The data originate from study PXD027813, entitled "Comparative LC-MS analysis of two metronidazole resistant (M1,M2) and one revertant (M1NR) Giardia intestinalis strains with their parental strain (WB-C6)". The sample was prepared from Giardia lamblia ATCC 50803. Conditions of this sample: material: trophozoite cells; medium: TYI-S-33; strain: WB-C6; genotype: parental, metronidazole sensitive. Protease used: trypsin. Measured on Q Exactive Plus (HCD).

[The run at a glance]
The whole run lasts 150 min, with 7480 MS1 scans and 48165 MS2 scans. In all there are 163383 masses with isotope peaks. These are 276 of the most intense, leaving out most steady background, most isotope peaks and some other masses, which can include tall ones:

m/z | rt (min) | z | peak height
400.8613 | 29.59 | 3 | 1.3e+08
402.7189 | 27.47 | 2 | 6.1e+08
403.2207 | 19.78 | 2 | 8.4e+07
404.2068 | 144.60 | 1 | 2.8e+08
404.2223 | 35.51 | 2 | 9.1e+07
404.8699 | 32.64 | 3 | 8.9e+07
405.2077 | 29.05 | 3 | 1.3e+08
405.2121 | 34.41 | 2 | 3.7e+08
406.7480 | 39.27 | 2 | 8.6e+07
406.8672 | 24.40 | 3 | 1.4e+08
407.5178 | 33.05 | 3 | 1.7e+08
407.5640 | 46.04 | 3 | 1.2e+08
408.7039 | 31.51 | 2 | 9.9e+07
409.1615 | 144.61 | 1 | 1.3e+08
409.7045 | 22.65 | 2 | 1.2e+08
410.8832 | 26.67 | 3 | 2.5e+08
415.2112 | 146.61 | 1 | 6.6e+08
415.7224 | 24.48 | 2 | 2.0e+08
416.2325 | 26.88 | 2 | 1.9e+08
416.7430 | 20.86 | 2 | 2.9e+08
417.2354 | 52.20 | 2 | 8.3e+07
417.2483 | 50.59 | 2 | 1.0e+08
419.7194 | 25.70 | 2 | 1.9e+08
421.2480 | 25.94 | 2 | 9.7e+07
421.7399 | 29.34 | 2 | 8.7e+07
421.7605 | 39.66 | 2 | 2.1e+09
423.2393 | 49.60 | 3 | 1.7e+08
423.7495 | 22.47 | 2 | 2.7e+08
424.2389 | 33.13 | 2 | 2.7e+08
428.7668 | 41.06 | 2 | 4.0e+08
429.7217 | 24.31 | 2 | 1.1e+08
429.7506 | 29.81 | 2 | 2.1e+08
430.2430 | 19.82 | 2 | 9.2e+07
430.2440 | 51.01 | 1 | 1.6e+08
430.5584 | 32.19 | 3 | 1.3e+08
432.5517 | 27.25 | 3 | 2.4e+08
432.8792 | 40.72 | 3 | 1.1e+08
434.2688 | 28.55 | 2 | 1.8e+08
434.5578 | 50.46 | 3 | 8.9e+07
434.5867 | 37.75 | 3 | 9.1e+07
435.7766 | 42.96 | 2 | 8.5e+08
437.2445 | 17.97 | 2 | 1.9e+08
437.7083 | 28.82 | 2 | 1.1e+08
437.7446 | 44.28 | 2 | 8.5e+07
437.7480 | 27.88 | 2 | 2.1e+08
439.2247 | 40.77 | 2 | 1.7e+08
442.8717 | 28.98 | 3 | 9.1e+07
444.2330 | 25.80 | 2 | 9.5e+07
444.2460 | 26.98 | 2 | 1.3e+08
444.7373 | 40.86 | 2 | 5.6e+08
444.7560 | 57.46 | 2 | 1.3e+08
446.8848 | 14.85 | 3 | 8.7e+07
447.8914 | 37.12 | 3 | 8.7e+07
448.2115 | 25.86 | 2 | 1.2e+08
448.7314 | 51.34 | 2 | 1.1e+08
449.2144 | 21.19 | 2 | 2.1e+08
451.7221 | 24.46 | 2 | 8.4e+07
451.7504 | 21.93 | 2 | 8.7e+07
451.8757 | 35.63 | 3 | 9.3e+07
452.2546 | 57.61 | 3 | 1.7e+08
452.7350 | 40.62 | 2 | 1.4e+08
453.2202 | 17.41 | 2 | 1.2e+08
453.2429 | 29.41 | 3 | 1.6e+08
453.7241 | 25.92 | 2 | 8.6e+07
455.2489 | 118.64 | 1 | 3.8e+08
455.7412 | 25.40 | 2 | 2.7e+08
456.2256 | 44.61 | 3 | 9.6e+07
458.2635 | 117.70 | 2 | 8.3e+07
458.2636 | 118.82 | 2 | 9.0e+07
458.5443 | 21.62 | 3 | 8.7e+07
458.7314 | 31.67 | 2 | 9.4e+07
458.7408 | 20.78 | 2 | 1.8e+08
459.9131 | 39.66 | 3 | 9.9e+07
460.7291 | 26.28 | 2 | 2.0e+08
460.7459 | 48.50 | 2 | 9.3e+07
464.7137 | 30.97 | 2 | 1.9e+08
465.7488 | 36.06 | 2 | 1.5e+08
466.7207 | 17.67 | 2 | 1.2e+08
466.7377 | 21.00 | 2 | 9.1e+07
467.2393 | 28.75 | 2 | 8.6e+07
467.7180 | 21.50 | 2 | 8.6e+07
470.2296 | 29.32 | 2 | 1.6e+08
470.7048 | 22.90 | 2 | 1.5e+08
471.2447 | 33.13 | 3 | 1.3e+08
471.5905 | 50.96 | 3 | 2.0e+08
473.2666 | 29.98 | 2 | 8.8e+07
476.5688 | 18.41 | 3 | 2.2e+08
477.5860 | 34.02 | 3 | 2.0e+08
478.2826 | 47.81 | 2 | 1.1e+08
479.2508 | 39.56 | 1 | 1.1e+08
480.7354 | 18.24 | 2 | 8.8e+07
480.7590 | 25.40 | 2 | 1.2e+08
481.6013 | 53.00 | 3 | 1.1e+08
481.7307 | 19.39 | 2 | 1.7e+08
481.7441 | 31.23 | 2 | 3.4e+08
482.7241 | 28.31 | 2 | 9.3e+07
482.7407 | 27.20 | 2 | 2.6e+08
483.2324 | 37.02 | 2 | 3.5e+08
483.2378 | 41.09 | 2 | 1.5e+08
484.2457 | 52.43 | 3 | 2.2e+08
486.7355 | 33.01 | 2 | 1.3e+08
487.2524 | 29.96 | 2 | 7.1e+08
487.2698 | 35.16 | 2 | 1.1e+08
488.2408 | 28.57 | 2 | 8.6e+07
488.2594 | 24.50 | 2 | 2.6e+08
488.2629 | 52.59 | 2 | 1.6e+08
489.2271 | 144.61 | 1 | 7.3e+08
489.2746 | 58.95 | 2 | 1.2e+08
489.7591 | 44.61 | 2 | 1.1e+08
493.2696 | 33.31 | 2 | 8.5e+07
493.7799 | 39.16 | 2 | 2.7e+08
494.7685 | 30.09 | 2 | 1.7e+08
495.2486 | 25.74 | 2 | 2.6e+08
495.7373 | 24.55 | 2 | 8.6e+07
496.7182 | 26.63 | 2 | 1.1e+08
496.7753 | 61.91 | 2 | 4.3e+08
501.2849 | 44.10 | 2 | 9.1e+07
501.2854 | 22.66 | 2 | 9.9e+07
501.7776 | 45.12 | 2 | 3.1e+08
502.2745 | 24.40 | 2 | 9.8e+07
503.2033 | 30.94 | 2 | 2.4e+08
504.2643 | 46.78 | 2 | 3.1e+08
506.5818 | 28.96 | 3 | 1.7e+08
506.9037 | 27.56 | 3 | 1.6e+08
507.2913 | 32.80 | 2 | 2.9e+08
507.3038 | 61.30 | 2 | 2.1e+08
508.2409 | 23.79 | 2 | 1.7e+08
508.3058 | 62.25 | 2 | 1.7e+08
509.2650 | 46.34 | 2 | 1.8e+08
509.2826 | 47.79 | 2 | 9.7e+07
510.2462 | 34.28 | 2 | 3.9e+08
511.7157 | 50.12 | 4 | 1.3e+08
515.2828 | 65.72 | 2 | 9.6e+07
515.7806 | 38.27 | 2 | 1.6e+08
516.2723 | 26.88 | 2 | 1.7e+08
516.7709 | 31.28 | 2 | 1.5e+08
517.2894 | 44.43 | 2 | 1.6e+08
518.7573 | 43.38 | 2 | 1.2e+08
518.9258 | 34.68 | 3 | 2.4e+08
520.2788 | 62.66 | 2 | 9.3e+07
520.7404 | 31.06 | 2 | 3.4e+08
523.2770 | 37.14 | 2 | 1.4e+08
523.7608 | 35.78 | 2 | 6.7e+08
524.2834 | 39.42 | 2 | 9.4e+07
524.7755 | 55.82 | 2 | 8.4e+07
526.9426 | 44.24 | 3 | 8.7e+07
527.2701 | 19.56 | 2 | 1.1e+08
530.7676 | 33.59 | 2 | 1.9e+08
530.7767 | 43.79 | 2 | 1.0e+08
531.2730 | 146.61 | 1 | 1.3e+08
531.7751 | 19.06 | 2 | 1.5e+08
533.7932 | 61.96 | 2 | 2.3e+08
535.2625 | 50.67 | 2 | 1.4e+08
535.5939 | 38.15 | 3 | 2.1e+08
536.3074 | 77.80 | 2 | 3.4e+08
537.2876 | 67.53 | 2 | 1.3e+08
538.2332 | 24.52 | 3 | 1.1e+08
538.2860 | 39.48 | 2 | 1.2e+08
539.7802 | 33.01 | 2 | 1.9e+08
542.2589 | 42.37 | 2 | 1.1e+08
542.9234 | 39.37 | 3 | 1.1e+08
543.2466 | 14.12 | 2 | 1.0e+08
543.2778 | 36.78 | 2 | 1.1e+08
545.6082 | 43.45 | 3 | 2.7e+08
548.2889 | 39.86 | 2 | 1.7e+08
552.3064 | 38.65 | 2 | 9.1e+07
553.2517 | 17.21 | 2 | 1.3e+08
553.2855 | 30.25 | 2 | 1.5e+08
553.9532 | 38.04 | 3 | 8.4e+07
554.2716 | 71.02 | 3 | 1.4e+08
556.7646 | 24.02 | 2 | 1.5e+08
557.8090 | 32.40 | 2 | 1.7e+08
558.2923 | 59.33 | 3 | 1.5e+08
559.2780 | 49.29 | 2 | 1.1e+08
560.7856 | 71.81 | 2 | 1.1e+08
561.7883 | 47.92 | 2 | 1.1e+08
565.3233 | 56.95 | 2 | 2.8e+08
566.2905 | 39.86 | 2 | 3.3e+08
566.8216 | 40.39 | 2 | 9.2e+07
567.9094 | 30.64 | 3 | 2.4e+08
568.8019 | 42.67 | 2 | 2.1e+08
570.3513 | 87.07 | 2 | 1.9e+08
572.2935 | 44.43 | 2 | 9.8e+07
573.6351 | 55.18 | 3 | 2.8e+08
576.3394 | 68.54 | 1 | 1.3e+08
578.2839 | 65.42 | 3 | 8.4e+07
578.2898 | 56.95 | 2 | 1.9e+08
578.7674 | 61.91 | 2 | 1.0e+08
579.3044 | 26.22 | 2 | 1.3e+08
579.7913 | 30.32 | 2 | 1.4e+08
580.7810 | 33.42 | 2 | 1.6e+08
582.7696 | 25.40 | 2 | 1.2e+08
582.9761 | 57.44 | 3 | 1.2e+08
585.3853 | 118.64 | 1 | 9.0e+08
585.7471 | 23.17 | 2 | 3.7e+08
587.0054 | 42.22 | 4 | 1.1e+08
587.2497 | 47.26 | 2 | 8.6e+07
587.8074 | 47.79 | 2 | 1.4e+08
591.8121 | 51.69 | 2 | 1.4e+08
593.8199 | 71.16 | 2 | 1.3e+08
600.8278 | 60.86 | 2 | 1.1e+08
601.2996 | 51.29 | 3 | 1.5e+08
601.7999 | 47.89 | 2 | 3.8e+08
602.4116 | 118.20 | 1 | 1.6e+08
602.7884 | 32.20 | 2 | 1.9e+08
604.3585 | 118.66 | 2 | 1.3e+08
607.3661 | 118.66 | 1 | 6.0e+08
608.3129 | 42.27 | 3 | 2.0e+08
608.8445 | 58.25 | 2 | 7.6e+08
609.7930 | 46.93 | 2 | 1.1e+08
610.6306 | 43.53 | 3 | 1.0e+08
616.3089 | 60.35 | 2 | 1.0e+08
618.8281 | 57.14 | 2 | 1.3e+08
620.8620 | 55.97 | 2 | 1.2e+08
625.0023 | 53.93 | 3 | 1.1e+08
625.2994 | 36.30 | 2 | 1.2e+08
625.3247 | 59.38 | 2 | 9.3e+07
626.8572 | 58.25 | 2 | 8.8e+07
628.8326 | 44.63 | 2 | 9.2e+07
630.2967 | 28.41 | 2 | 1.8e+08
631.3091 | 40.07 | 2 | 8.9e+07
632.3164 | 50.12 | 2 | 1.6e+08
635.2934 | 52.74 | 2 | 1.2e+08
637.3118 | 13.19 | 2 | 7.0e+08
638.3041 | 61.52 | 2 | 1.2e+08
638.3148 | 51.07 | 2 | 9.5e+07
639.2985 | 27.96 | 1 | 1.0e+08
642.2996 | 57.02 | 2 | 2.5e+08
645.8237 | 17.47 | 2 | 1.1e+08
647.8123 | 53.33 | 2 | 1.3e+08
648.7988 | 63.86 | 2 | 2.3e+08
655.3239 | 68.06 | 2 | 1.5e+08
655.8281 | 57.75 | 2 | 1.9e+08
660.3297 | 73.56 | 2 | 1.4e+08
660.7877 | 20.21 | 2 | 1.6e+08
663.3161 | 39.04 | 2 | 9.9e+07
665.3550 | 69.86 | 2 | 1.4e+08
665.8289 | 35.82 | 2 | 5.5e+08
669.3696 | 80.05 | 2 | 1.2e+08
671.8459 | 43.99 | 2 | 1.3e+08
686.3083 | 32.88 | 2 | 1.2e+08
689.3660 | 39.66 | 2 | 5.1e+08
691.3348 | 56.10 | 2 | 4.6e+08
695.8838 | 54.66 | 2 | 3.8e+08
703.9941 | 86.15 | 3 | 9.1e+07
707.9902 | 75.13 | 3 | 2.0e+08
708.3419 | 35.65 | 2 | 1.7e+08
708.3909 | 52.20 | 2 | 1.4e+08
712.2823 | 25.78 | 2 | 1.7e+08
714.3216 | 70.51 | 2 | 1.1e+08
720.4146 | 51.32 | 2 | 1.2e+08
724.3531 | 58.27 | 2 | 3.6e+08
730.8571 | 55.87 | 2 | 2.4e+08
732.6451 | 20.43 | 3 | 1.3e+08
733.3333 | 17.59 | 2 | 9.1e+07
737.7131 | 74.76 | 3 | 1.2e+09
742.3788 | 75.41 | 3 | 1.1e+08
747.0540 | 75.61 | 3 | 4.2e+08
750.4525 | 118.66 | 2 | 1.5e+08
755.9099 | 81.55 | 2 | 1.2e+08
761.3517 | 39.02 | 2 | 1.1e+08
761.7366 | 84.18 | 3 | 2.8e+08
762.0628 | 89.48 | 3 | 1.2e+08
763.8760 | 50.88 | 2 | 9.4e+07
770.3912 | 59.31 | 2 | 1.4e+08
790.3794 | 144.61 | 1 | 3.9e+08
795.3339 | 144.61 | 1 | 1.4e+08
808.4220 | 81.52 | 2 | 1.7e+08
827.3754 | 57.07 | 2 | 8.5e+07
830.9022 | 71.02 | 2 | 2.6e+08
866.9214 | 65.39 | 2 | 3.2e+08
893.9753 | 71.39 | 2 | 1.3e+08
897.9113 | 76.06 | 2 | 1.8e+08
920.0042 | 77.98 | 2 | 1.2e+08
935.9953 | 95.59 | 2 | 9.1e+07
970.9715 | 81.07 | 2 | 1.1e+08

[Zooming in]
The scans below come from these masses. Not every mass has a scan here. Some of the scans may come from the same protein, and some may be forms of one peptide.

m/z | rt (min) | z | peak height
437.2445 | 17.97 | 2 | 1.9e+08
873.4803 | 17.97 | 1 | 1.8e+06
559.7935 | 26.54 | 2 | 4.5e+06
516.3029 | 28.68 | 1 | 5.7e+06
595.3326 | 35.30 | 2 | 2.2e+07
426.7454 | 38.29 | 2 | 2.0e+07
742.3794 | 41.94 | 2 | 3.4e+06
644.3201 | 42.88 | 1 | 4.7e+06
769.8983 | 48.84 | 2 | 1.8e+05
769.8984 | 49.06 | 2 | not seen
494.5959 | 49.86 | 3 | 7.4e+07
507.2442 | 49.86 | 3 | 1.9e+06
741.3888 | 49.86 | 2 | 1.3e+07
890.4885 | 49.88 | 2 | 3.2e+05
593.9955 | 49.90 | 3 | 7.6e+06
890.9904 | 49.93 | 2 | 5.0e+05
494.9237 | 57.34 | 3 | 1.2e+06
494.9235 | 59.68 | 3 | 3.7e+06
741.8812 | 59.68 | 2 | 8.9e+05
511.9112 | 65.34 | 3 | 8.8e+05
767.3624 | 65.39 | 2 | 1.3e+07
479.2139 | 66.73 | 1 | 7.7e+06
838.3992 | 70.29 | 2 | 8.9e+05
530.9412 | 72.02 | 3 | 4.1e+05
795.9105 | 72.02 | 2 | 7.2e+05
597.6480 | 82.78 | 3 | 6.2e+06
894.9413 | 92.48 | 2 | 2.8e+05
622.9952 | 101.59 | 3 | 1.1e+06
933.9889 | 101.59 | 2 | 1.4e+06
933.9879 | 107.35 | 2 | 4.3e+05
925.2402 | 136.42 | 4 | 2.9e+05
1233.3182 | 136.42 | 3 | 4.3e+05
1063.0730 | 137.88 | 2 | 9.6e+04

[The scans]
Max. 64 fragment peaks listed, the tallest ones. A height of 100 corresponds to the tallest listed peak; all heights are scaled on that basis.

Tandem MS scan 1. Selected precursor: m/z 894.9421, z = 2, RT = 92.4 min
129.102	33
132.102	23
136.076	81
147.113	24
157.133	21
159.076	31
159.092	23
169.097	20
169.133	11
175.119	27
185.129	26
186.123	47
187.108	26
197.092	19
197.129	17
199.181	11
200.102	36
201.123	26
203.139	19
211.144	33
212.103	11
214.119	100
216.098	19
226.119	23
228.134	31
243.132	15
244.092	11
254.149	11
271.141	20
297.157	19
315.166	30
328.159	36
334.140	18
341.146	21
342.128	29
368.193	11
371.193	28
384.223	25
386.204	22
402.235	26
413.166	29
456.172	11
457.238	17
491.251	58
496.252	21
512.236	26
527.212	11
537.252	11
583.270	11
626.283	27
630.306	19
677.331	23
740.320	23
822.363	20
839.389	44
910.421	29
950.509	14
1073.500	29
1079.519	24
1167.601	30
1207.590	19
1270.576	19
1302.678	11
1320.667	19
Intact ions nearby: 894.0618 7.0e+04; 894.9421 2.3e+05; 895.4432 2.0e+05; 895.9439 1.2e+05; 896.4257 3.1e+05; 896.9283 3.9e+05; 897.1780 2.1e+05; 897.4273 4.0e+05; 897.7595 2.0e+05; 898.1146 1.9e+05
Peptide: NVNPDEAVAYGASVQAAL
Conf.: near certain, 99%
Fragment annotation: b2 at 214.119 | immonium Y at 136.076 | a2 at 186.123 | b8 at 839.389 | b3 at 328.159 | int(SVQ) at 315.166 | b9 at 910.421 | int(PDEA) at 413.166 | int(PDE) at 342.128 | int(EAVA) at 371.193 | int(PDEAV) at 512.236 | y4 at 402.235 | y2-H2O at 185.129 | y4-H2O at 384.223 | y1 at 132.102 | b7 at 740.320 | int(ASVQ) at 386.204 | int(QAA) at 271.141 | b8-NH3 at 822.363 | int(SVQ-H2O) at 297.157 | b13-H2O at 1270.576 | int(GAS) at 216.098 | y2 at 203.139 | b2-NH3 at 197.092 | int(NPDE) at 456.172 | int(PDEAVA) at 583.270

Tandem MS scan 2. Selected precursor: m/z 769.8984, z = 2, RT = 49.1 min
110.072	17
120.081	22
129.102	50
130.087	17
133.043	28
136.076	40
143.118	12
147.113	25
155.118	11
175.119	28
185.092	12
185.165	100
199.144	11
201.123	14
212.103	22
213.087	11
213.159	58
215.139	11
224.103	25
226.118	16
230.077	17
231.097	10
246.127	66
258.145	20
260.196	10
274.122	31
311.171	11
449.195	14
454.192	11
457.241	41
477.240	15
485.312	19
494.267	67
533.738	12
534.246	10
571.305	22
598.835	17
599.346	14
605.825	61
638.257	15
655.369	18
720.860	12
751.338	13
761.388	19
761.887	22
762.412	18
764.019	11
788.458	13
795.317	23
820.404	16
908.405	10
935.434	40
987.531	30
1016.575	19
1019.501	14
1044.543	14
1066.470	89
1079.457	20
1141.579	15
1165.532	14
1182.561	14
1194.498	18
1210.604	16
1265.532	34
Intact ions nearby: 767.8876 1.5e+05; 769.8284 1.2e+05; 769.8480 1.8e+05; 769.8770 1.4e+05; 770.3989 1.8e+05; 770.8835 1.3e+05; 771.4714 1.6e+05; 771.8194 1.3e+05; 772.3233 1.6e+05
Peptide: NDVH(+57.02)DIVLVGGSTR
Conf.: very likely, 90%
Fragment annotation: y11++ at 605.825 | y1 at 175.119 | prec-NH3++ iso1 at 761.887 | prec-NH3++ at 761.388 | y10 at 1016.575 | y12++ at 655.369 | immonium H at 110.072 | b2 at 230.077 | b5 at 638.257 | y5 at 477.240 | b9-H2O at 1044.543 | b6 at 751.338 | y8 at 788.458

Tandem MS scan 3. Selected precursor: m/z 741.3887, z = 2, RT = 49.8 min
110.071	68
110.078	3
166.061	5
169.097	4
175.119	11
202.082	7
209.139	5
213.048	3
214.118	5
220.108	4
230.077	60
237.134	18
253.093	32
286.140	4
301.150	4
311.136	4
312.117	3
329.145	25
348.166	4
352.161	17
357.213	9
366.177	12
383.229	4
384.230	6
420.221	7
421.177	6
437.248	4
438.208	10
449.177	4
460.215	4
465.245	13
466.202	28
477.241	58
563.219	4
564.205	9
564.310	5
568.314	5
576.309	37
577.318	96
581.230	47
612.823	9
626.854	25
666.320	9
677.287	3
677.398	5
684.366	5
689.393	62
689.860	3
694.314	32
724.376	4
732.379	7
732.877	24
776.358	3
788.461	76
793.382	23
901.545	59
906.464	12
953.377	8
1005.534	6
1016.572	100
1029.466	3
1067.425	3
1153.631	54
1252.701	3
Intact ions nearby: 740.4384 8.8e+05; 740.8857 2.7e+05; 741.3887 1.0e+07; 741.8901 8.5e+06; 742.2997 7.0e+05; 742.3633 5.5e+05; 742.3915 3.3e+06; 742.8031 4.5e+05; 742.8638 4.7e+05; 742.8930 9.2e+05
Relative to scan 2, the neutral mass is about 57.02 Da lighter. Shared peaks include that scan's b2, y1, y5, y8 and y10. Shifted by that mass, divided by the ion's charge: that scan's b5 to 581.230, b6 to 694.314, y11++ to 577.318, y12++ to 626.854.
Peptide: NDVHDIVLVGGSTR
Conf.: near certain, 99%
Fragment annotation: y10 at 1016.572 | y11++ at 577.318 | y8 at 788.461 | immonium H at 110.071 | y7 at 689.393 | b2 at 230.077 | y9 at 901.545 | y5 at 477.241 | y11 at 1153.631 | b5 at 581.230 | y6 at 576.309 | int(HD) at 253.093 | b6 at 694.314 | b4 at 466.202 | b3 at 329.145 | y12++ at 626.854 | prec-NH3++ at 732.877 | b7 at 793.382 | int(VH) at 237.134 | int(DVH) at 352.161 | int(VHDI) at 465.245 | b8 at 906.464 | int(HDI) at 366.177 | y1 at 175.119 | a4 at 438.208 | b5-NH3 at 564.205 | a6 at 666.320 | y4 at 420.221 | prec-H2O++ at 732.379 | a2 at 202.082 | b9 at 1005.534 | y11-H2O++ at 568.314 | int(VH-CO) at 209.139 | y13++ at 684.366 | int(VGG) at 214.118 | b4-NH3 at 449.177 | a3 at 301.150 | b3-H2O at 311.136 | y5-NH3 at 460.215 | b5-H2O at 563.219 | b3-NH3 at 312.117 | b6-NH3 at 677.287 | b7-NH3 at 776.358 | b2-NH3 at 213.048 | y12 at 1252.701

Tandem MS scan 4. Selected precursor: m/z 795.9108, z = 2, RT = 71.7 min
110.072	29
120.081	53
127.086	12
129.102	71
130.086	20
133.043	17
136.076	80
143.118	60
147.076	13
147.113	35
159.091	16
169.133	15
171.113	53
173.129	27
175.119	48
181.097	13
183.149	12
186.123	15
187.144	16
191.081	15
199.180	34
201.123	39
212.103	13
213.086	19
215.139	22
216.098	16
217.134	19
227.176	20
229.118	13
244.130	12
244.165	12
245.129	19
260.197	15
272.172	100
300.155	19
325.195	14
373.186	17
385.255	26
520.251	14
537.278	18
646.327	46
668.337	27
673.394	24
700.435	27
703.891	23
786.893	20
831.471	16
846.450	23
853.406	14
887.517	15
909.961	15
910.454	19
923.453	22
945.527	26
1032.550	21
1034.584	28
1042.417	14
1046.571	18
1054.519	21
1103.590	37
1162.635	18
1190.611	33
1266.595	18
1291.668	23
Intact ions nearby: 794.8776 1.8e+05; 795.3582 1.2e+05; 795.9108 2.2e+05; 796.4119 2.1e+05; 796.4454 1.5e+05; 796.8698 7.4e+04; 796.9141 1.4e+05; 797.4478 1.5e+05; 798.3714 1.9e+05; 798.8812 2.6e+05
Peptide: GIETSGTNMTTLIPR
Conf.: near certain, 99%
Fragment annotation: y2 at 272.172 | a2 at 143.118 | b2 at 171.113 | y1 at 175.119 | y10 at 1103.590 | y11 at 1190.611 | y6 at 700.435 | y3 at 385.255 | y8 at 945.527 | y12 at 1291.668 | b3 at 300.155 | y9 at 1046.571 | y7 at 831.471

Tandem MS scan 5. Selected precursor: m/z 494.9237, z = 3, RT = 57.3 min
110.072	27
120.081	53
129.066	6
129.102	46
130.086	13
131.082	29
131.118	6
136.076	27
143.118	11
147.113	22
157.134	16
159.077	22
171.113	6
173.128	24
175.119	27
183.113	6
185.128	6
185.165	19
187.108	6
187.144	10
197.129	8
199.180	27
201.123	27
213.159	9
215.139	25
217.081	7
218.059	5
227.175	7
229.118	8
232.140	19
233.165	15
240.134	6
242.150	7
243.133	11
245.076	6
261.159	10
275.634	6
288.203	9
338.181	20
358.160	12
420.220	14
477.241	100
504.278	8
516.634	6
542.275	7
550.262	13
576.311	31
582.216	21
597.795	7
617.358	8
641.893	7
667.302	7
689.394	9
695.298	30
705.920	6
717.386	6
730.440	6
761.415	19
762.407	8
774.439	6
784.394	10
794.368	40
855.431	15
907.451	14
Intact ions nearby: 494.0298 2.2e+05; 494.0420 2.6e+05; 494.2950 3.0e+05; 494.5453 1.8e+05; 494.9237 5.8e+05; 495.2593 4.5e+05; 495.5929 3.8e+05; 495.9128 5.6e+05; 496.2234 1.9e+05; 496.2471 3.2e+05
Compared with scan 3, this peptide measures about 0.99 Da heavier. The peaks in common include that scan's y1, y4, y5, y6 and y7. Shifted by that mass: scan 3's b5 to 582.216, b6 to 695.298, b7 to 794.368, b8 to 907.451.
Peptide: N(+0.98)DVHDIVLVGGSTR
Conf.: very likely, 95%
Fragment annotation: y5 at 477.241 | b7 at 794.368 | y6 at 576.311 | b6 at 695.298 | y1 at 175.119 | immonium H at 110.072 | b5 at 582.216 | b8 at 907.451 | y4 at 420.220 | y7 at 689.394 | a6 at 667.302

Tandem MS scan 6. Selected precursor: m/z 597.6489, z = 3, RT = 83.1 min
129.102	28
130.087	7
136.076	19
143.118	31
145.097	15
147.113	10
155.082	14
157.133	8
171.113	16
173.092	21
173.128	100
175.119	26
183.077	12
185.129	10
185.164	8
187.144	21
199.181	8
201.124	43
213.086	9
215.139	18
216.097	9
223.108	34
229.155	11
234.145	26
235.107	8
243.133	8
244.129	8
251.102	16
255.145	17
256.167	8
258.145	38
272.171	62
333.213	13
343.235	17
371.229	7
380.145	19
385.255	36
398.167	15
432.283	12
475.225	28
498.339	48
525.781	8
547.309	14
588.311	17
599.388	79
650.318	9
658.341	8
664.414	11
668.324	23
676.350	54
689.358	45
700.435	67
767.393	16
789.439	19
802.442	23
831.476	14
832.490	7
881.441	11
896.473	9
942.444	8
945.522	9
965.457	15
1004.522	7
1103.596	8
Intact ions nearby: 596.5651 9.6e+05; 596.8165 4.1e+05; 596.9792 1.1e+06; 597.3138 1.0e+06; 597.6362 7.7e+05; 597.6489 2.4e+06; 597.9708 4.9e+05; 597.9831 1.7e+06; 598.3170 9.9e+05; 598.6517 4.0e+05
Relative to scan 4, this peptide measures about 200.12 Da heavier. Shared peaks include scan 4's y1, y2, y3, y6, y7, y8 and y10. Moved by the same mass: that scan's b2 to 371.229 (b4 here).
Peptide: SLGIETSGTNMTTLIPR
Conf.: near certain, 99%
Fragment annotation: a2 at 173.128 | y5 at 599.388 | y6 at 700.435 | y2 at 272.171 | y4 at 498.339 | b2 at 201.124 | b3 at 258.145 | y3 at 385.255 | int(LG-CO) at 143.118 | y1 at 175.119 | int(TL-CO) at 187.144 | int(TL) at 215.139 | a4 at 343.235 | y2-NH3 at 255.145 | int(LG) at 171.113 | y7 at 831.476 | y8 at 945.522 | int(TN) at 216.097 | int(IE) at 243.133 | b10-H2O at 942.444 | y10 at 1103.596 | b4 at 371.229

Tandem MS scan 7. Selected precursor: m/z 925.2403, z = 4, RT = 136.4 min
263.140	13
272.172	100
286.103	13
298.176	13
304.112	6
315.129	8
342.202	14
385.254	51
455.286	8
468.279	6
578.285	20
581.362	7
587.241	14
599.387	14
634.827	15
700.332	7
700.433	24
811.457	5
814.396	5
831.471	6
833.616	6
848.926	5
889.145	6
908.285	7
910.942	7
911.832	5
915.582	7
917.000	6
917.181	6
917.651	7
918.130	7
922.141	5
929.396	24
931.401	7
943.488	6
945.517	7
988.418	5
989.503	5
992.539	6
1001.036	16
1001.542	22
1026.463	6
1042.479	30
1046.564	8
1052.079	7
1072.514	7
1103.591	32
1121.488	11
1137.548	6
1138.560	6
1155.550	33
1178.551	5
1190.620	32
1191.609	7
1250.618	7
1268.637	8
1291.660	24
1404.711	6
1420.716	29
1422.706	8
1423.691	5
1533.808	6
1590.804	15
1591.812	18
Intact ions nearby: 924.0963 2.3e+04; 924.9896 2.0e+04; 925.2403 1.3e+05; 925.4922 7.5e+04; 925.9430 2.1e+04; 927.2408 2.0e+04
Peptide: DQAGSGAINDILLLDVTPLSLGIETSGTNMTTLIPR as its M+1 isotope
Conf.: near certain, 99%
Fragment annotation: y2 at 272.172 | y3 at 385.254 | b12 at 1155.550 | y10 at 1103.591 | y11 at 1190.620 | b11 at 1042.479 | y13 at 1420.716 | y12 at 1291.660 | b10 at 929.396 | y6 at 700.433 | y19++ iso1 at 1001.542 | y15 iso1 at 1591.812 | y19++ at 1001.036 | y15 at 1590.804 | y5 at 599.387 | y6-NH3++ at 342.202 | b7 at 587.241 | int(VTP) at 298.176 | y9 at 1046.564 | b13 at 1268.637 | b3 at 315.129 | int(DILL) at 455.286 | b8 at 700.332 | int(PLSLGI) at 581.362 | y8 at 945.517 | b12-H2O iso1 at 1138.560 | y7 at 831.471 | int(PLSLG) at 468.279 | y14 at 1533.808 | b12-H2O at 1137.548

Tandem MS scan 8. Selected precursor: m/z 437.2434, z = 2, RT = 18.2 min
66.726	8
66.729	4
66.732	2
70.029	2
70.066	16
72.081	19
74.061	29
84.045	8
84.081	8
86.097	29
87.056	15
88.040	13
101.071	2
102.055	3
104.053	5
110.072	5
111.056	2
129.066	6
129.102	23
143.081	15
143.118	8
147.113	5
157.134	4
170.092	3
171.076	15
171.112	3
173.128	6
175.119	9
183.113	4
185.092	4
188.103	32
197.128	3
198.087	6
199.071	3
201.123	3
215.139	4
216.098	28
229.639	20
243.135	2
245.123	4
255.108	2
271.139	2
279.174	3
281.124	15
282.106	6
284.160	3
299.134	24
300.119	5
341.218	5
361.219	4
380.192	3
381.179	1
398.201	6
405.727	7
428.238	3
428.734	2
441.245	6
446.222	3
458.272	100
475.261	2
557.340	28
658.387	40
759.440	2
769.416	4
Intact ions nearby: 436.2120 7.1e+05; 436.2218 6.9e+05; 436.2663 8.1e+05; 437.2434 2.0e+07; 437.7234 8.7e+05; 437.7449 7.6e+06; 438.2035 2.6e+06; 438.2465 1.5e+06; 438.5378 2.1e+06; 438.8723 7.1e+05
Peptide: NTTVPVSR
Conf.: near certain, 99%
Fragment annotation: y4 at 458.272 | y6 at 658.387 | a2 at 188.103 | immonium T at 74.061 | b2 at 216.098 | y5 at 557.340 | b3-H2O at 299.134 | y4++ at 229.639 | immonium V at 72.081 | immonium P at 70.066 | a1 at 87.056 | y1 at 175.119 | b2-H2O at 198.087 | y4-NH3 at 441.245 | int(TV-CO) at 173.128 | b4-H2O at 398.201 | b3-NH3 at 300.119 | int(TV-H2O) at 183.113 | y3 at 361.219 | y2-NH3 at 245.123 | prec-H2O++ at 428.238 | int(TV) at 201.123 | b2-NH3 at 199.071 | int(PVS) at 284.160 | y5++ at 279.174 | int(VP) at 197.128 | y7 at 759.440 | prec-NH3++ at 428.734

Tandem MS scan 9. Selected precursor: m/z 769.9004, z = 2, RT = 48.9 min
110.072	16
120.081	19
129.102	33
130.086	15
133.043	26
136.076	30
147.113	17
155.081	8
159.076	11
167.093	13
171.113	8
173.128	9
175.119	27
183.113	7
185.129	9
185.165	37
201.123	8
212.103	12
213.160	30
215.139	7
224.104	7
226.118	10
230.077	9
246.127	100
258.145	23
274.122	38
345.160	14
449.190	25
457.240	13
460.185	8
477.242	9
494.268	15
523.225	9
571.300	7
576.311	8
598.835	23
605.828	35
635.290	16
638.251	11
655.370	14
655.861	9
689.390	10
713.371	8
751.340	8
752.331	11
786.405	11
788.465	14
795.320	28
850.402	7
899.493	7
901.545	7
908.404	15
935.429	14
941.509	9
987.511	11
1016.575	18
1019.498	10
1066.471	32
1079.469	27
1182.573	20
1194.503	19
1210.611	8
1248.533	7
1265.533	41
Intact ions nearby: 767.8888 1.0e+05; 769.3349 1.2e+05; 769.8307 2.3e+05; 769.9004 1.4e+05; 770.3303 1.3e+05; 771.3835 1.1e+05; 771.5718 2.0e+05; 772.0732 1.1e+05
The same precursor as scan 2 and at about the same time. Recurring here: that scan's b5, b6, y1, y5, y8, y10, y11++ and y12++.
Peptide: NDVH(+57.02)DIVLVGGSTR
Conf.: very likely, 90%
Fragment annotation: y11++ at 605.828 | y1 at 175.119 | y10 at 1016.575 | immonium H at 110.072 | y12++ at 655.370 | y8 at 788.465 | b5 at 638.251 | y7 at 689.390 | y5 at 477.242 | b2 at 230.077 | b4 at 523.225 | y6 at 576.311 | b6 at 751.340 | b7 at 850.402 | y9 at 901.545

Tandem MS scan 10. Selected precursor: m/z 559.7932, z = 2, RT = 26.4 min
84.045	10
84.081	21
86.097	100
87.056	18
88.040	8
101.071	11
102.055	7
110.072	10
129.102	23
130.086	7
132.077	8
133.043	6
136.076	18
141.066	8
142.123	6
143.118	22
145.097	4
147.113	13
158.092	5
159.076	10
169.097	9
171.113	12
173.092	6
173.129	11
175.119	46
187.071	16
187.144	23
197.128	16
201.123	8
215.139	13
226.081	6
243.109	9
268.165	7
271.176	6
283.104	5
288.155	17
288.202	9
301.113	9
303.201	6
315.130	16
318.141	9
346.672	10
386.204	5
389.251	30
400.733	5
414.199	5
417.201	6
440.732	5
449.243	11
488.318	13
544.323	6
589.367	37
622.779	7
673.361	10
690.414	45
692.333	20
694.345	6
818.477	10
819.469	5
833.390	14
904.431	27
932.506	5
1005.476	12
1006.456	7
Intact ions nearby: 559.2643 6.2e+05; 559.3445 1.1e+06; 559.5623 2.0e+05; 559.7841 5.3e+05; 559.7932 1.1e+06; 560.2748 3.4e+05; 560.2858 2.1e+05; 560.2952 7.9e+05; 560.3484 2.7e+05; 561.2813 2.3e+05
Peptide: ADNQTTVTIR
Conf.: near certain, 99%
Fragment annotation: immonium L/I at 86.097 | y1 at 175.119 | y6 at 690.414 | y5 at 589.367 | y3 at 389.251 | int(TI-CO) at 187.144 | immonium N at 87.056 | b2 at 187.071 | int(TI-H2O) at 197.128 | y4 at 488.318 | int(TI) at 215.139 | int(TV-CO) at 173.129 | immonium Q at 101.071 | y7 at 818.477 | a2 at 159.076 | immonium Q-NH3 at 84.045 | int(NQ) at 243.109 | b3 at 301.113 | y2 at 288.202 | int(TV) at 201.123 | immonium D at 88.040 | y2-NH3 at 271.176 | y8 at 932.506 | y1-NH3 at 158.092 | b3-H2O at 283.104 | y7-H2O++ at 400.733

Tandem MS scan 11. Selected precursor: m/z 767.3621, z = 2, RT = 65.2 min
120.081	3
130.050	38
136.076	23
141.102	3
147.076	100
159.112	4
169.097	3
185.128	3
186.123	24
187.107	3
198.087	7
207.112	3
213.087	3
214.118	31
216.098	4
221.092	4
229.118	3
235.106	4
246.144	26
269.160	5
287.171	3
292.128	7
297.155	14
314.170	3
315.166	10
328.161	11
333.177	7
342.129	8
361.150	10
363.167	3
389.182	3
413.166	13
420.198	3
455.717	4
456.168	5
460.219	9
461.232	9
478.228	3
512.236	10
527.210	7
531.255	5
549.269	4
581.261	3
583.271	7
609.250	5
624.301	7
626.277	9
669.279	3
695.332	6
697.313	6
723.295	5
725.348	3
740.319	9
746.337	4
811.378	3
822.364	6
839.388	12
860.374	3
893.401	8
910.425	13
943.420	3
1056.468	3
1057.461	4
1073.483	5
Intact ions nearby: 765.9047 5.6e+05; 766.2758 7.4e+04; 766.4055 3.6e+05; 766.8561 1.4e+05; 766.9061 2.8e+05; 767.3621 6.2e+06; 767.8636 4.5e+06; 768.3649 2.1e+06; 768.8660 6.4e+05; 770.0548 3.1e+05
Against scan 1, this peptide measures about 255.16 Da lighter. Shared peaks include scan 1's b2, b3, b7, b8 and b9. Shifted by that mass: scan 1's y4 to 147.076 (y1 here).
Peptide: NVNPDEAVAYGASVQ
Conf.: near certain, 99%
Fragment annotation: y1 at 147.076 | y1-NH3 at 130.050 | b2 at 214.118 | y2 at 246.144 | a2 at 186.123 | immonium Y at 136.076 | b9 at 910.425 | int(PDEA) at 413.166 | b8 at 839.388 | b3 at 328.161 | y3-H2O at 315.166 | int(PDEAV) at 512.236 | b7 at 740.319 | y5 at 461.232 | int(PDE) at 342.129 | b9-NH3 at 893.401 | int(PDEAVA) at 583.271 | y3 at 333.177 | y6 at 624.301 | int(AYG) at 292.128 | int(GAS-H2O) at 198.087 | y7 at 695.332 | b8-NH3 at 822.364 | b7-NH3 at 723.295 | b10 at 1073.483 | int(SV-CO) at 159.112 | int(YG) at 221.092 | int(AY) at 235.106 | int(GAS) at 216.098 | b10-NH3 at 1056.468 | int(SV) at 187.107 | int(AYGA) at 363.167 | int(PD) at 213.087 | int(SV-H2O) at 169.097 | y2-NH3 at 229.118 | int(AY-CO) at 207.112 | b6 at 669.279

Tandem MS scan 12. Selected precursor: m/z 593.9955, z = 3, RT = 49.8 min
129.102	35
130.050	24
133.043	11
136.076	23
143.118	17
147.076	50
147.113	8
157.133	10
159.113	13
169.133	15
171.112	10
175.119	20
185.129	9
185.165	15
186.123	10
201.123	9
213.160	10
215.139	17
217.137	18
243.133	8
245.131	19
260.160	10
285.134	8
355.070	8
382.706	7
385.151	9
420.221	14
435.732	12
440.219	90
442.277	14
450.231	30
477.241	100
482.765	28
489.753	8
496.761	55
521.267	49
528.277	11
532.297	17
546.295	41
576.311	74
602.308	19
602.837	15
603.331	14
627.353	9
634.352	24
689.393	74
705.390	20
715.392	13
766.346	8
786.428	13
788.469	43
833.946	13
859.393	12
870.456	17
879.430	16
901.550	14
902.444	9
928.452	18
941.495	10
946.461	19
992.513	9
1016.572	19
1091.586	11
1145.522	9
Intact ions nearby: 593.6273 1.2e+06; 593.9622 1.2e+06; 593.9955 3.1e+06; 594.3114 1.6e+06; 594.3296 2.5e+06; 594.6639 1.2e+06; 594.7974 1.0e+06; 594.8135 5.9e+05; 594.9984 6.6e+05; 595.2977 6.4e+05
Against scan 9, the neutral mass is about 241.18 Da heavier. The peaks in common include that scan's y1, y5, y6, y7, y8, y9 and y10. Shifted by that mass: that scan's b5 to 879.430 (b8 here), b6 to 992.513 (b9 here), b7 to 1091.586 (b10 here).
Peptide: LGKNDVHDIVLVGGSTR
Conf.: near certain, 99%
Fragment annotation: y5 at 477.241 | b8++ at 440.219 | y6 at 576.311 | y7 at 689.393 | b9++ at 496.761 | y8 at 788.469 | b10++ at 546.295 | y1 at 175.119 | y10 at 1016.572 | a2 at 143.118 | b8 at 879.430 | b11++ at 602.837 | int(IV-CO) at 185.165 | y9 at 901.550 | y4 at 420.221 | y16++ at 833.946 | b10 at 1091.586 | b5 at 528.277 | int(GK) at 186.123 | int(IV) at 213.160 | b2 at 171.112 | b9 at 992.513 | b7++ at 382.706

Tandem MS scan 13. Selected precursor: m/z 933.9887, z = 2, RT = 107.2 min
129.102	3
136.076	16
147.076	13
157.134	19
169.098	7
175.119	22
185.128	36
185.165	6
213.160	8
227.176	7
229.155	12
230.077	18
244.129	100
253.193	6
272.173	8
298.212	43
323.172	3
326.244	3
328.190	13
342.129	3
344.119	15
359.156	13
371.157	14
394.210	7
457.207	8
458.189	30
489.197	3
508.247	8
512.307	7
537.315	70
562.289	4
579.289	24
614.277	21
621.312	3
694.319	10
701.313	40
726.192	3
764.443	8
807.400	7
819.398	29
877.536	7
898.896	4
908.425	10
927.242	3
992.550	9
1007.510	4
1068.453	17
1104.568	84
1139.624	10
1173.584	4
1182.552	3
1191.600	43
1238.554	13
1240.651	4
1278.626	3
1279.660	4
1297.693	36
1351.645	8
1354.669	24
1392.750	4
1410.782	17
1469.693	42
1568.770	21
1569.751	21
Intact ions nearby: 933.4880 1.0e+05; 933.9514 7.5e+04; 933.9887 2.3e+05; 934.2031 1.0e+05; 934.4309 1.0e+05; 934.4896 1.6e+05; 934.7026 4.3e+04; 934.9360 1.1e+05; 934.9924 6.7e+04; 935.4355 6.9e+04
Peptide: DNNLLGTFDLGGIPPAPR
Conf.: near certain, 99%
Fragment annotation: y5 at 537.315 | y13 at 1297.693 | y1 at 175.119 | b2 at 230.077 | y14 at 1410.782 | b3 at 344.119 | y11 at 1139.624 | y10 at 992.550 | y8 at 764.443 | y2 at 272.173 | b4 at 457.207 | y9 at 877.536 | y12 at 1240.651 | y14-H2O at 1392.750

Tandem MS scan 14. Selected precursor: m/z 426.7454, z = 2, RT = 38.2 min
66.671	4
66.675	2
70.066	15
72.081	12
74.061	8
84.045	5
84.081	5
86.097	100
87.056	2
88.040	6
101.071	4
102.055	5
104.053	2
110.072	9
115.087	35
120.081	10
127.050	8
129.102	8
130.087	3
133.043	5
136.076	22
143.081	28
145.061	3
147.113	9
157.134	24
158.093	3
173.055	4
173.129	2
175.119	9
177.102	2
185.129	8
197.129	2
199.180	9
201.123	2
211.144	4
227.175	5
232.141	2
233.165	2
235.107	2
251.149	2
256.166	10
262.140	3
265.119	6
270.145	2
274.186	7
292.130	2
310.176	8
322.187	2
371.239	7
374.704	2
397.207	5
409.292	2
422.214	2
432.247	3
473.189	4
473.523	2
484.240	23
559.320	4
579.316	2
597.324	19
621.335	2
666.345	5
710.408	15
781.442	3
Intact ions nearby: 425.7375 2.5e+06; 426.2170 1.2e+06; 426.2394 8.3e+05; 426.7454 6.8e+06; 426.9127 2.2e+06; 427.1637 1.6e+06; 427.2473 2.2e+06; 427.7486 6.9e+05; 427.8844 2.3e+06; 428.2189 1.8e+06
Peptide: AALLSSYK
Conf.: near certain, 99%
Fragment annotation: immonium L/I at 86.097 | a2 at 115.087 | b2 at 143.081 | int(AL-CO) at 157.134 | y4 at 484.240 | immonium Y at 136.076 | y5 at 597.324 | y6 at 710.408 | b3 at 256.166 | int(LL-CO) at 199.180 | y1 at 147.113 | int(AL) at 185.129 | y1-H2O at 129.102 | y2 at 310.176 | y3 at 397.207 | immonium K-NH3 at 84.081 | int(LL) at 227.175 | y1-NH3 at 130.087 | y7 at 781.442 | int(LS-CO) at 173.129 | int(LS) at 201.123 | y5-H2O at 579.316

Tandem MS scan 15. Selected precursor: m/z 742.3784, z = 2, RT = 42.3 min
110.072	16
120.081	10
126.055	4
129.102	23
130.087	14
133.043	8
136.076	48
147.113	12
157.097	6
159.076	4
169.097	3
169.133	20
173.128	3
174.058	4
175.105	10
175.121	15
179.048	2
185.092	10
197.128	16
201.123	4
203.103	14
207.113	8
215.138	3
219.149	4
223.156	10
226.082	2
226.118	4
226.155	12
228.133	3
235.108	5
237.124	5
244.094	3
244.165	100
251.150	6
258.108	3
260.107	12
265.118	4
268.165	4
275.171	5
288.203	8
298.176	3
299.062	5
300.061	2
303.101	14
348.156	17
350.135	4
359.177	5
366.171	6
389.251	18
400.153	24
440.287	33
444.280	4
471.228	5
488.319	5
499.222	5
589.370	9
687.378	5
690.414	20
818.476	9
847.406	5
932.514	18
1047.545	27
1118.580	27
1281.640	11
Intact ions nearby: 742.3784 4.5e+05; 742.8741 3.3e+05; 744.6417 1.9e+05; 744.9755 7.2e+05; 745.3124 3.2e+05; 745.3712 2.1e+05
Against scan 10, this peptide measures about 365.17 Da heavier. Recurring here: that scan's y1, y2, y3, y4, y5, y6, y7 and y8.
Peptide: TTYADNQTTVTIR
Conf.: very likely, 90%
Fragment annotation: immonium Y at 136.076 | y10 at 1118.580 | y9 at 1047.545 | y6 at 690.414 | y8 at 932.514 | y3 at 389.251 | b3-H2O at 348.156 | y1 at 175.121 | b2 at 203.103 | y11 at 1281.640 | b2-H2O at 185.092 | a2 at 175.105 | y5 at 589.370 | y7 at 818.476 | y2 at 288.203 | b3 at 366.171 | y4 at 488.319 | int(YAD) at 350.135

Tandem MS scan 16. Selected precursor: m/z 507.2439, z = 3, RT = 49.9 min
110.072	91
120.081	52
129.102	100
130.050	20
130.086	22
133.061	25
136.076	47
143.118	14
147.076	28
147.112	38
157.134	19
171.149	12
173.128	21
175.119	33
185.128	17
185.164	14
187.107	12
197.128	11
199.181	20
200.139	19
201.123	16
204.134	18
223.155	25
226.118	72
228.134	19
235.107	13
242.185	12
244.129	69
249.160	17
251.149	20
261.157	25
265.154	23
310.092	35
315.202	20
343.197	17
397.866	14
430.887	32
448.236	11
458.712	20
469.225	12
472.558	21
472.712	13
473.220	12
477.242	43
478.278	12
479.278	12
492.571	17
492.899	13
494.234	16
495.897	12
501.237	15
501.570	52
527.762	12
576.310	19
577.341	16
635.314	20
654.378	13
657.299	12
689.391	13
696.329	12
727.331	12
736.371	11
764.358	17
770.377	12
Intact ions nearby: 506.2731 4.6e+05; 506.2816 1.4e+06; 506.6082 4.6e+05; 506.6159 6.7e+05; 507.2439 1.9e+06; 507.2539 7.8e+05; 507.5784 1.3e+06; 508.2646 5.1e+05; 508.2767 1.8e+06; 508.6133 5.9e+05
Peptide: NDVHDIVLVGGSTR plus a calcium ion in place of two protons (+37.947 Da), site not determined
Conf.: toss-up, 40%
Not ruled out: none of these, toss-up, 60%
Fragment annotation: immonium H at 110.072 | prec-NH3+++ at 501.570 | y5 at 477.242 | b5++ at 310.092 | y1 at 175.119 | y12+++ at 430.887 | y6 at 576.310 | prec-H2O+++ at 501.237 | y11+++ at 397.866 | b8++ at 472.712 | y7 at 689.391 | y10++ at 527.762

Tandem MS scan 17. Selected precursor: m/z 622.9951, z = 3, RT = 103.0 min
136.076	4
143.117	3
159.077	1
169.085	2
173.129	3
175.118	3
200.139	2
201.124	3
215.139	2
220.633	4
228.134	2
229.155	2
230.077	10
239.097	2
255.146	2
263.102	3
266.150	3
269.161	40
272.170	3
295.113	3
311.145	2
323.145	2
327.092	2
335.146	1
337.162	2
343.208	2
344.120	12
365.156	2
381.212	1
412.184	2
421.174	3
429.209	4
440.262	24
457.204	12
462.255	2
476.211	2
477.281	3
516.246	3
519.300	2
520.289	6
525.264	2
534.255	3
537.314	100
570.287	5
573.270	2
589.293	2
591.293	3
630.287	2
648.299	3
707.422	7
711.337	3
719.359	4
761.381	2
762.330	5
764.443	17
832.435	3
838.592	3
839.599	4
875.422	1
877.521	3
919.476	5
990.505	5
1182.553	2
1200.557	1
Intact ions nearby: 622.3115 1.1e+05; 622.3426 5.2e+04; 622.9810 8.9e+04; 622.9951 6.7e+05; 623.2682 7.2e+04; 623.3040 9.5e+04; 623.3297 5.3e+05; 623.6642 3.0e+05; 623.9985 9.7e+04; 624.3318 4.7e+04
Same neutral mass as scan 13, at another charge, but 4 min earlier. The peaks in common include scan 13's b2, b3, b4, y1, y2, y5, y8 and y9.
Peptide: DNNLLGTFDLGGIPPAPR
Conf.: near certain, 99%
Fragment annotation: y5 at 537.314 | y5++ at 269.161 | y4 at 440.262 | y8 at 764.443 | b4 at 457.204 | b3 at 344.120 | b2 at 230.077 | y7 at 707.422 | y5-NH3 at 520.289 | b5 at 570.287 | y4++ at 220.633 | a4 at 429.209 | int(GTFD) at 421.174 | y1 at 175.118 | y2 at 272.170 | b7-NH3 at 711.337 | y9 at 877.521 | int(FD) at 263.102 | int(PPA) at 266.150 | y3 at 343.208 | y2-NH3 at 255.146 | int(NL) at 228.134 | int(NL-CO) at 200.139 | b3-NH3 at 327.092 | int(GT) at 159.077 | b8 at 875.422 | b12-NH3 at 1200.557

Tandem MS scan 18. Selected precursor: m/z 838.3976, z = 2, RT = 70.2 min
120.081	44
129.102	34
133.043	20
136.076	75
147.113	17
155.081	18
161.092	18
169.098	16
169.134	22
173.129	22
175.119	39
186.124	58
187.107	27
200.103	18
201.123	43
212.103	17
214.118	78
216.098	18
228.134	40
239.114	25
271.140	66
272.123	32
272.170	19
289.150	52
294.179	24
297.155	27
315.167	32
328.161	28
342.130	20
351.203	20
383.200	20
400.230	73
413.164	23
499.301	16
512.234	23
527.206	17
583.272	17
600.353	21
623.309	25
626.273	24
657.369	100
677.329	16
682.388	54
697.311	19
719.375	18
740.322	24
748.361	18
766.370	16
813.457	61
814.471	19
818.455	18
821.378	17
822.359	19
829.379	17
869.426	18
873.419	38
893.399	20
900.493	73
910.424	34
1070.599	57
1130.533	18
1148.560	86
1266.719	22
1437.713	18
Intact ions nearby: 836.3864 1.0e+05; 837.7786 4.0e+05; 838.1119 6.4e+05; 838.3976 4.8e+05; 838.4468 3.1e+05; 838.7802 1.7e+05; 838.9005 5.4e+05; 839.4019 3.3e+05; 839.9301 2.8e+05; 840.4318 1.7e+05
Relative to scan 1, the neutral mass is about 113.09 Da lighter. Recurring here: that scan's b2, b3, b7 and b9. Moved by the same mass: scan 1's y4 to 289.150 (y3 here).
Peptide: NVNPDEAVAYGASVQAA
Conf.: very likely, 90%
Fragment annotation: b2 at 214.118 | immonium Y at 136.076 | y3-H2O at 271.140 | a2 at 186.124 | y3 at 289.150 | b9 at 910.424 | y3-NH3 at 272.123 | int(SVQ) at 315.167 | b3 at 328.161 | int(SVQ-H2O) at 297.155 | b7 at 740.322 | int(PDEAV) at 512.234 | int(PDEA) at 413.164 | int(PDE) at 342.130 | b9-NH3 at 893.399 | b8-NH3 at 822.359 | y8-H2O at 748.361 | int(GAS) at 216.098 | y2 at 161.092 | int(PDEAVA) at 583.272 | b8-H2O at 821.378 | y8 at 766.370

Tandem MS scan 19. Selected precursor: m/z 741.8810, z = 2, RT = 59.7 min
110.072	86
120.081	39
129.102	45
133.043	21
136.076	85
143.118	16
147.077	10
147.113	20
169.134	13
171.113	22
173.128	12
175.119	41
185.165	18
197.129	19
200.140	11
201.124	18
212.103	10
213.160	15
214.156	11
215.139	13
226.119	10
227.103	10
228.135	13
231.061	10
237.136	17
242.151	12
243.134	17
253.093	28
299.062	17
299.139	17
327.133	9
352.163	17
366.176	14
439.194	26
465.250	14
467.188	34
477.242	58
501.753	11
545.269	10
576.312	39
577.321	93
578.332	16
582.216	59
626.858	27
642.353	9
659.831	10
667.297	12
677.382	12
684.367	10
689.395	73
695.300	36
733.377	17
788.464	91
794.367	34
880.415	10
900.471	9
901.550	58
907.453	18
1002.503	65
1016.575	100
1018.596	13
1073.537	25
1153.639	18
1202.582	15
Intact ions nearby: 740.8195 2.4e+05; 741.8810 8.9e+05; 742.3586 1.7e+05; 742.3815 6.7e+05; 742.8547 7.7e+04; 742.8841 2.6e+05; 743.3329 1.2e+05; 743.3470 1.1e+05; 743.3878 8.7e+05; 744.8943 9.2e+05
The same neutral mass as scan 5, in a different charge state, but 2 min later. Shared peaks include scan 5's b5, b6, b7, b8, y1, y5, y6 and y7.
Peptide: N(+0.98)DVHDIVLVGGSTR
Conf.: near certain, 99%
Fragment annotation: y10 at 1016.575 | y11++ at 577.321 | y8 at 788.464 | immonium H at 110.072 | y7 at 689.395 | b5 at 582.216 | y9 at 901.550 | y5 at 477.242 | y1 at 175.119 | y6 at 576.312 | b6 at 695.300 | b4 at 467.188 | b7 at 794.367 | int(HD) at 253.093 | y12++ at 626.858 | a4 at 439.194 | y11 at 1153.639 | int(IV-CO) at 185.165 | b8 at 907.453 | int(DVH) at 352.163 | int(VH) at 237.136 | int(IV) at 213.160 | int(HDI) at 366.176 | int(VHDI) at 465.250 | y13++ at 684.367 | b2 at 231.061

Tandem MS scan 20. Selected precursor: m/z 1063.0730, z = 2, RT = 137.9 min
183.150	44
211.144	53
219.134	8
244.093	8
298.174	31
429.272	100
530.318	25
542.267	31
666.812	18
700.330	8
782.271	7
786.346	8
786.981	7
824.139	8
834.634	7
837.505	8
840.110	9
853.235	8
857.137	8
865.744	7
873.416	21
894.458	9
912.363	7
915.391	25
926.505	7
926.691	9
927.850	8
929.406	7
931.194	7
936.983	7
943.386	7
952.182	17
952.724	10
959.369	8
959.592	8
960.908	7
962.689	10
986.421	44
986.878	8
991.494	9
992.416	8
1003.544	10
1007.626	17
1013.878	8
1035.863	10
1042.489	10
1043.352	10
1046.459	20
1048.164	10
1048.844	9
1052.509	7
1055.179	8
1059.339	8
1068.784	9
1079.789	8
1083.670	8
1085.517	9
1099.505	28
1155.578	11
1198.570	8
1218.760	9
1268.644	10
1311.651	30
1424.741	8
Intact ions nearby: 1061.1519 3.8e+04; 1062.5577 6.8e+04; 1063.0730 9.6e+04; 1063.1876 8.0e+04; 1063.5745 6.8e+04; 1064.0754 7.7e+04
Peptide: DQAGSGAINDILLLDVTPLSL
Conf.: very likely, 90%
Fragment annotation: y4 at 429.272 | int(VTP) at 298.174 | y5 at 530.318 | b12 at 1155.578 | b11 at 1042.489 | b13 at 1268.644 | y2 at 219.134 | b8 at 700.330 | b2 at 244.093 | y10 at 1083.670 | b10-NH3 at 912.363 | b10 at 929.406

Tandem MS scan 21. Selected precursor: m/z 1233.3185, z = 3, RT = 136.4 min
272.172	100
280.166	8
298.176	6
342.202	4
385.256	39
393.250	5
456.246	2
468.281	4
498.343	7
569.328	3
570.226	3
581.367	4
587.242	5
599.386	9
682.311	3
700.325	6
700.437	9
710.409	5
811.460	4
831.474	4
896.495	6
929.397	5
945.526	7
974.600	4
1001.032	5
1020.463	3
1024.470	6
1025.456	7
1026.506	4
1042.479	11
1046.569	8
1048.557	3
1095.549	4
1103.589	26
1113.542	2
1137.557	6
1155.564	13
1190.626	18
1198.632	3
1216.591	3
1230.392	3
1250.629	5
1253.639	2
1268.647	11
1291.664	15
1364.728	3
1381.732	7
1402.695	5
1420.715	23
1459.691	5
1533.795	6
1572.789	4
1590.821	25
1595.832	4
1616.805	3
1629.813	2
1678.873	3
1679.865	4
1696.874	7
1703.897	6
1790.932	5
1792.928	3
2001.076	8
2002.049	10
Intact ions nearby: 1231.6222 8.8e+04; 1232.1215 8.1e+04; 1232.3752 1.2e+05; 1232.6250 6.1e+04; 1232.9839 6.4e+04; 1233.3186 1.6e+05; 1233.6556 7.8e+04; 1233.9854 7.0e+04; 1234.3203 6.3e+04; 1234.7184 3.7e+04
Peptide: DQAGSGAINDILLLDVTPLSLGIETSGTNMTTLIPR as its M+1 isotope
Conf.: near certain, 99%
Fragment annotation: y2 at 272.172 | y3 at 385.256 | y10 at 1103.589 | y15 at 1590.821 | y13 at 1420.715 | y11 at 1190.626 | y12 at 1291.664 | b12 at 1155.564 | b11 at 1042.479 | b13 at 1268.647 | y6 at 700.437 | y5 at 599.386 | int(VTP-H2O) at 280.166 | y19 at 2001.076 | y9 at 1046.569 | b14 at 1381.732 | b17 at 1696.874 | b11-NH3 at 1025.456 | y8 at 945.526 | y4 at 498.343 | b8 at 700.325 | b11-H2O at 1024.470 | y14 at 1533.795 | int(VTP) at 298.176 | y16 at 1703.897 | b12-H2O at 1137.557 | b7 at 587.242 | y19++ at 1001.032 | y13-H2O at 1402.695 | y17 at 1790.932 | b13-H2O at 1250.629 | b10 at 929.397 | y7 at 831.474 | b17-NH3 at 1679.865 | b16 at 1595.832 | int(PLSLGI) at 581.367 | int(PLSLG) at 468.281 | int(DIL) at 342.202 | y15-H2O at 1572.789 | b8-H2O at 682.311 | b17-H2O at 1678.873 | int(INDI) at 456.246

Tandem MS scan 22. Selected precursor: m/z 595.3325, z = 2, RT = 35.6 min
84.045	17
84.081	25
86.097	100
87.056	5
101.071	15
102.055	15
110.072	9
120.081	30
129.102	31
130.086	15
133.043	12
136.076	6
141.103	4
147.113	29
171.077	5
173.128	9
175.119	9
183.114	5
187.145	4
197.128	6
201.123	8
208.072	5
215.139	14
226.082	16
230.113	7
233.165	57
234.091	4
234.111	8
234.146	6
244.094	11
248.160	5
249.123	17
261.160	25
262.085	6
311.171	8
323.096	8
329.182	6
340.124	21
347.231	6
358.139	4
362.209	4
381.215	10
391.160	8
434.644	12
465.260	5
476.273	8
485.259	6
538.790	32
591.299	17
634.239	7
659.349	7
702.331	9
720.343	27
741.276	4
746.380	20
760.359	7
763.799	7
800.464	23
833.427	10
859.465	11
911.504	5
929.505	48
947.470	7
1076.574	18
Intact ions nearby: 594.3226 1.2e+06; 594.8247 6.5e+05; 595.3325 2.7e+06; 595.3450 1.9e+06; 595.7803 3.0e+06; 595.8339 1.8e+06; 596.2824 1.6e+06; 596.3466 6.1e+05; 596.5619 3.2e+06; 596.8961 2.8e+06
Peptide: IFEGERPLTK
Conf.: near certain, 99%
Fragment annotation: immonium L/I at 86.097 | a2 at 233.165 | y8 at 929.505 | y9++ at 538.790 | y1-H2O at 129.102 | immonium F at 120.081 | y1 at 147.113 | immonium K-NH3 at 84.081 | b2 at 261.160 | y7 at 800.464 | y9 at 1076.574 | immonium E-H2O at 84.045 | y1-NH3 at 130.086 | immonium E at 102.055 | int(LT) at 215.139 | int(LT-H2O) at 197.128 | y2 at 248.160 | y8++ at 465.260 | int(LT-CO) at 187.145 | a3 at 362.209

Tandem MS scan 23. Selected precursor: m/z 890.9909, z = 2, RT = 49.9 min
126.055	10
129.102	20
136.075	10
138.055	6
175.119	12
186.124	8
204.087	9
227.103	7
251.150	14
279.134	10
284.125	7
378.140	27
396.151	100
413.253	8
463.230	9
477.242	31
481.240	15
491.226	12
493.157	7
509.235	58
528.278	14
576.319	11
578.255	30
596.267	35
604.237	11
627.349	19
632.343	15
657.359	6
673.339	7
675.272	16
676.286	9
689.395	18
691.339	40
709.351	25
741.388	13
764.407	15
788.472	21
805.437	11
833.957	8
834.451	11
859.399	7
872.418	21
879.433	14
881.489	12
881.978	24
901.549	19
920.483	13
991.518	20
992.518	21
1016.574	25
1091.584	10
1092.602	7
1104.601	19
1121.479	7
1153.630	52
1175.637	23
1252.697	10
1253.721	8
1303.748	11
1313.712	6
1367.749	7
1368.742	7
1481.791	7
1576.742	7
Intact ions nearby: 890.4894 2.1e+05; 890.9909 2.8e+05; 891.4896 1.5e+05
Peptide: LGKNDVHDIVLVGGSTR as its M+1 isotope
Conf.: near certain, 99%
Fragment annotation: y11 at 1153.630 | y5 at 477.242 | y10 at 1016.574 | prec-NH3++ at 881.978 | y8 at 788.472 | b9 at 992.518 | y9 at 901.549 | b6 at 627.349 | y7 at 689.395 | b7 at 764.407 | b5 at 528.278 | b8 at 879.433 | y14++ at 741.388 | prec-H2O++ at 881.489 | y1 at 175.119 | b12 at 1303.748 | y6 at 576.319 | y15++ at 805.437 | b10 at 1091.584 | y12 at 1252.697 | y16++ at 833.957 | b4 at 413.253 | y14 at 1481.791

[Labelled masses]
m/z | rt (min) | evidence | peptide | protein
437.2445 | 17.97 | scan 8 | NTTVPVSR | Cytosolic heat shock protein 70 (A8BCR6)
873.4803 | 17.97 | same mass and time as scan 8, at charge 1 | NTTVPVSR | Cytosolic heat shock protein 70 (A8BCR6)
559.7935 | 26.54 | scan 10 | ADNQTTVTIR | Cytosolic heat shock protein 70 (A8BCR6)
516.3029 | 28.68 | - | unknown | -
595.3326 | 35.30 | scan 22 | IFEGERPLTK | Cytosolic heat shock protein 70 (A8BCR6)
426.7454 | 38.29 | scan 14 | AALLSSYK | Cytosolic heat shock protein 70 (A8BCR6)
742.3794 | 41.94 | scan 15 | TTYADNQTTVTIR | Cytosolic heat shock protein 70 (A8BCR6)
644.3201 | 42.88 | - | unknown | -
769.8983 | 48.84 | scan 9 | NDVH(+57.02)DIVLVGGSTR | Cytosolic heat shock protein 70 (A8BCR6)
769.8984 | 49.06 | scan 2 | NDVH(+57.02)DIVLVGGSTR | Cytosolic heat shock protein 70 (A8BCR6)
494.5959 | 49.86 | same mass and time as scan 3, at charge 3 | NDVHDIVLVGGSTR | Cytosolic heat shock protein 70 (A8BCR6)
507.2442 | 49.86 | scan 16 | NDVHDIVLVGGSTR with a calcium ion in place of two protons (+37.947 Da); the site is not settled (only a guess) | Cytosolic heat shock protein 70 (A8BCR6), if the peptide is right
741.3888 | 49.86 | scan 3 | NDVHDIVLVGGSTR | Cytosolic heat shock protein 70 (A8BCR6)
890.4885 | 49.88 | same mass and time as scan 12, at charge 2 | LGKNDVHDIVLVGGSTR | Cytosolic heat shock protein 70 (A8BCR6)
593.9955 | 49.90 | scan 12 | LGKNDVHDIVLVGGSTR | Cytosolic heat shock protein 70 (A8BCR6)
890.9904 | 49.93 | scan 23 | LGKNDVHDIVLVGGSTR as its M+1 isotope | Cytosolic heat shock protein 70 (A8BCR6)
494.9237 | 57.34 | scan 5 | N(+0.98)DVHDIVLVGGSTR | Cytosolic heat shock protein 70 (A8BCR6)
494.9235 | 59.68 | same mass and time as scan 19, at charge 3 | N(+0.98)DVHDIVLVGGSTR | Cytosolic heat shock protein 70 (A8BCR6)
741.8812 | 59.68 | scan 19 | N(+0.98)DVHDIVLVGGSTR | Cytosolic heat shock protein 70 (A8BCR6)
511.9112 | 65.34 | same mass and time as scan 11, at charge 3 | NVNPDEAVAYGASVQ | Cytosolic heat shock protein 70 (A8BCR6)
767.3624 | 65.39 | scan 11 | NVNPDEAVAYGASVQ | Cytosolic heat shock protein 70 (A8BCR6)
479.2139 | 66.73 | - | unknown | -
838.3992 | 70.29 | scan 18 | NVNPDEAVAYGASVQAA | Cytosolic heat shock protein 70 (A8BCR6)
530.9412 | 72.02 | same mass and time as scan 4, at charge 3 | GIETSGTNMTTLIPR | Cytosolic heat shock protein 70 (A8BCR6)
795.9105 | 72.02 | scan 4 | GIETSGTNMTTLIPR | Cytosolic heat shock protein 70 (A8BCR6)
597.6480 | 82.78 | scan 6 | SLGIETSGTNMTTLIPR | Cytosolic heat shock protein 70 (A8BCR6)
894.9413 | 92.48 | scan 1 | NVNPDEAVAYGASVQAAL | Cytosolic heat shock protein 70 (A8BCR6)
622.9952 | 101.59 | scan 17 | DNNLLGTFDLGGIPPAPR | Cytosolic heat shock protein 70 (A8BCR6)
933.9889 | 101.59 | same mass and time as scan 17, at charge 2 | DNNLLGTFDLGGIPPAPR | Cytosolic heat shock protein 70 (A8BCR6)
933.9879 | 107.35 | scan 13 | DNNLLGTFDLGGIPPAPR | Cytosolic heat shock protein 70 (A8BCR6)
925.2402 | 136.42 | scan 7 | DQAGSGAINDILLLDVTPLSLGIETSGTNMTTLIPR as its M+1 isotope | Cytosolic heat shock protein 70 (A8BCR6)
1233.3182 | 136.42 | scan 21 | DQAGSGAINDILLLDVTPLSLGIETSGTNMTTLIPR as its M+1 isotope | Cytosolic heat shock protein 70 (A8BCR6)
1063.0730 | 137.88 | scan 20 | DQAGSGAINDILLLDVTPLSL | Cytosolic heat shock protein 70 (A8BCR6)

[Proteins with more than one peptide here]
- Scans 1, 2, 3, 4, 5, 6, 7, 8, 9, 10, 11, 12, 13, 14, 15, 17, 18, 19, 20, 21, 22 and 23: 15 peptides of Cytosolic heat shock protein 70 (GL50803_0088765, A8BCR6). These scans cover residues 330-346, 366-432 and 437-477 of its 664 residues. Scan 16 may belong here too.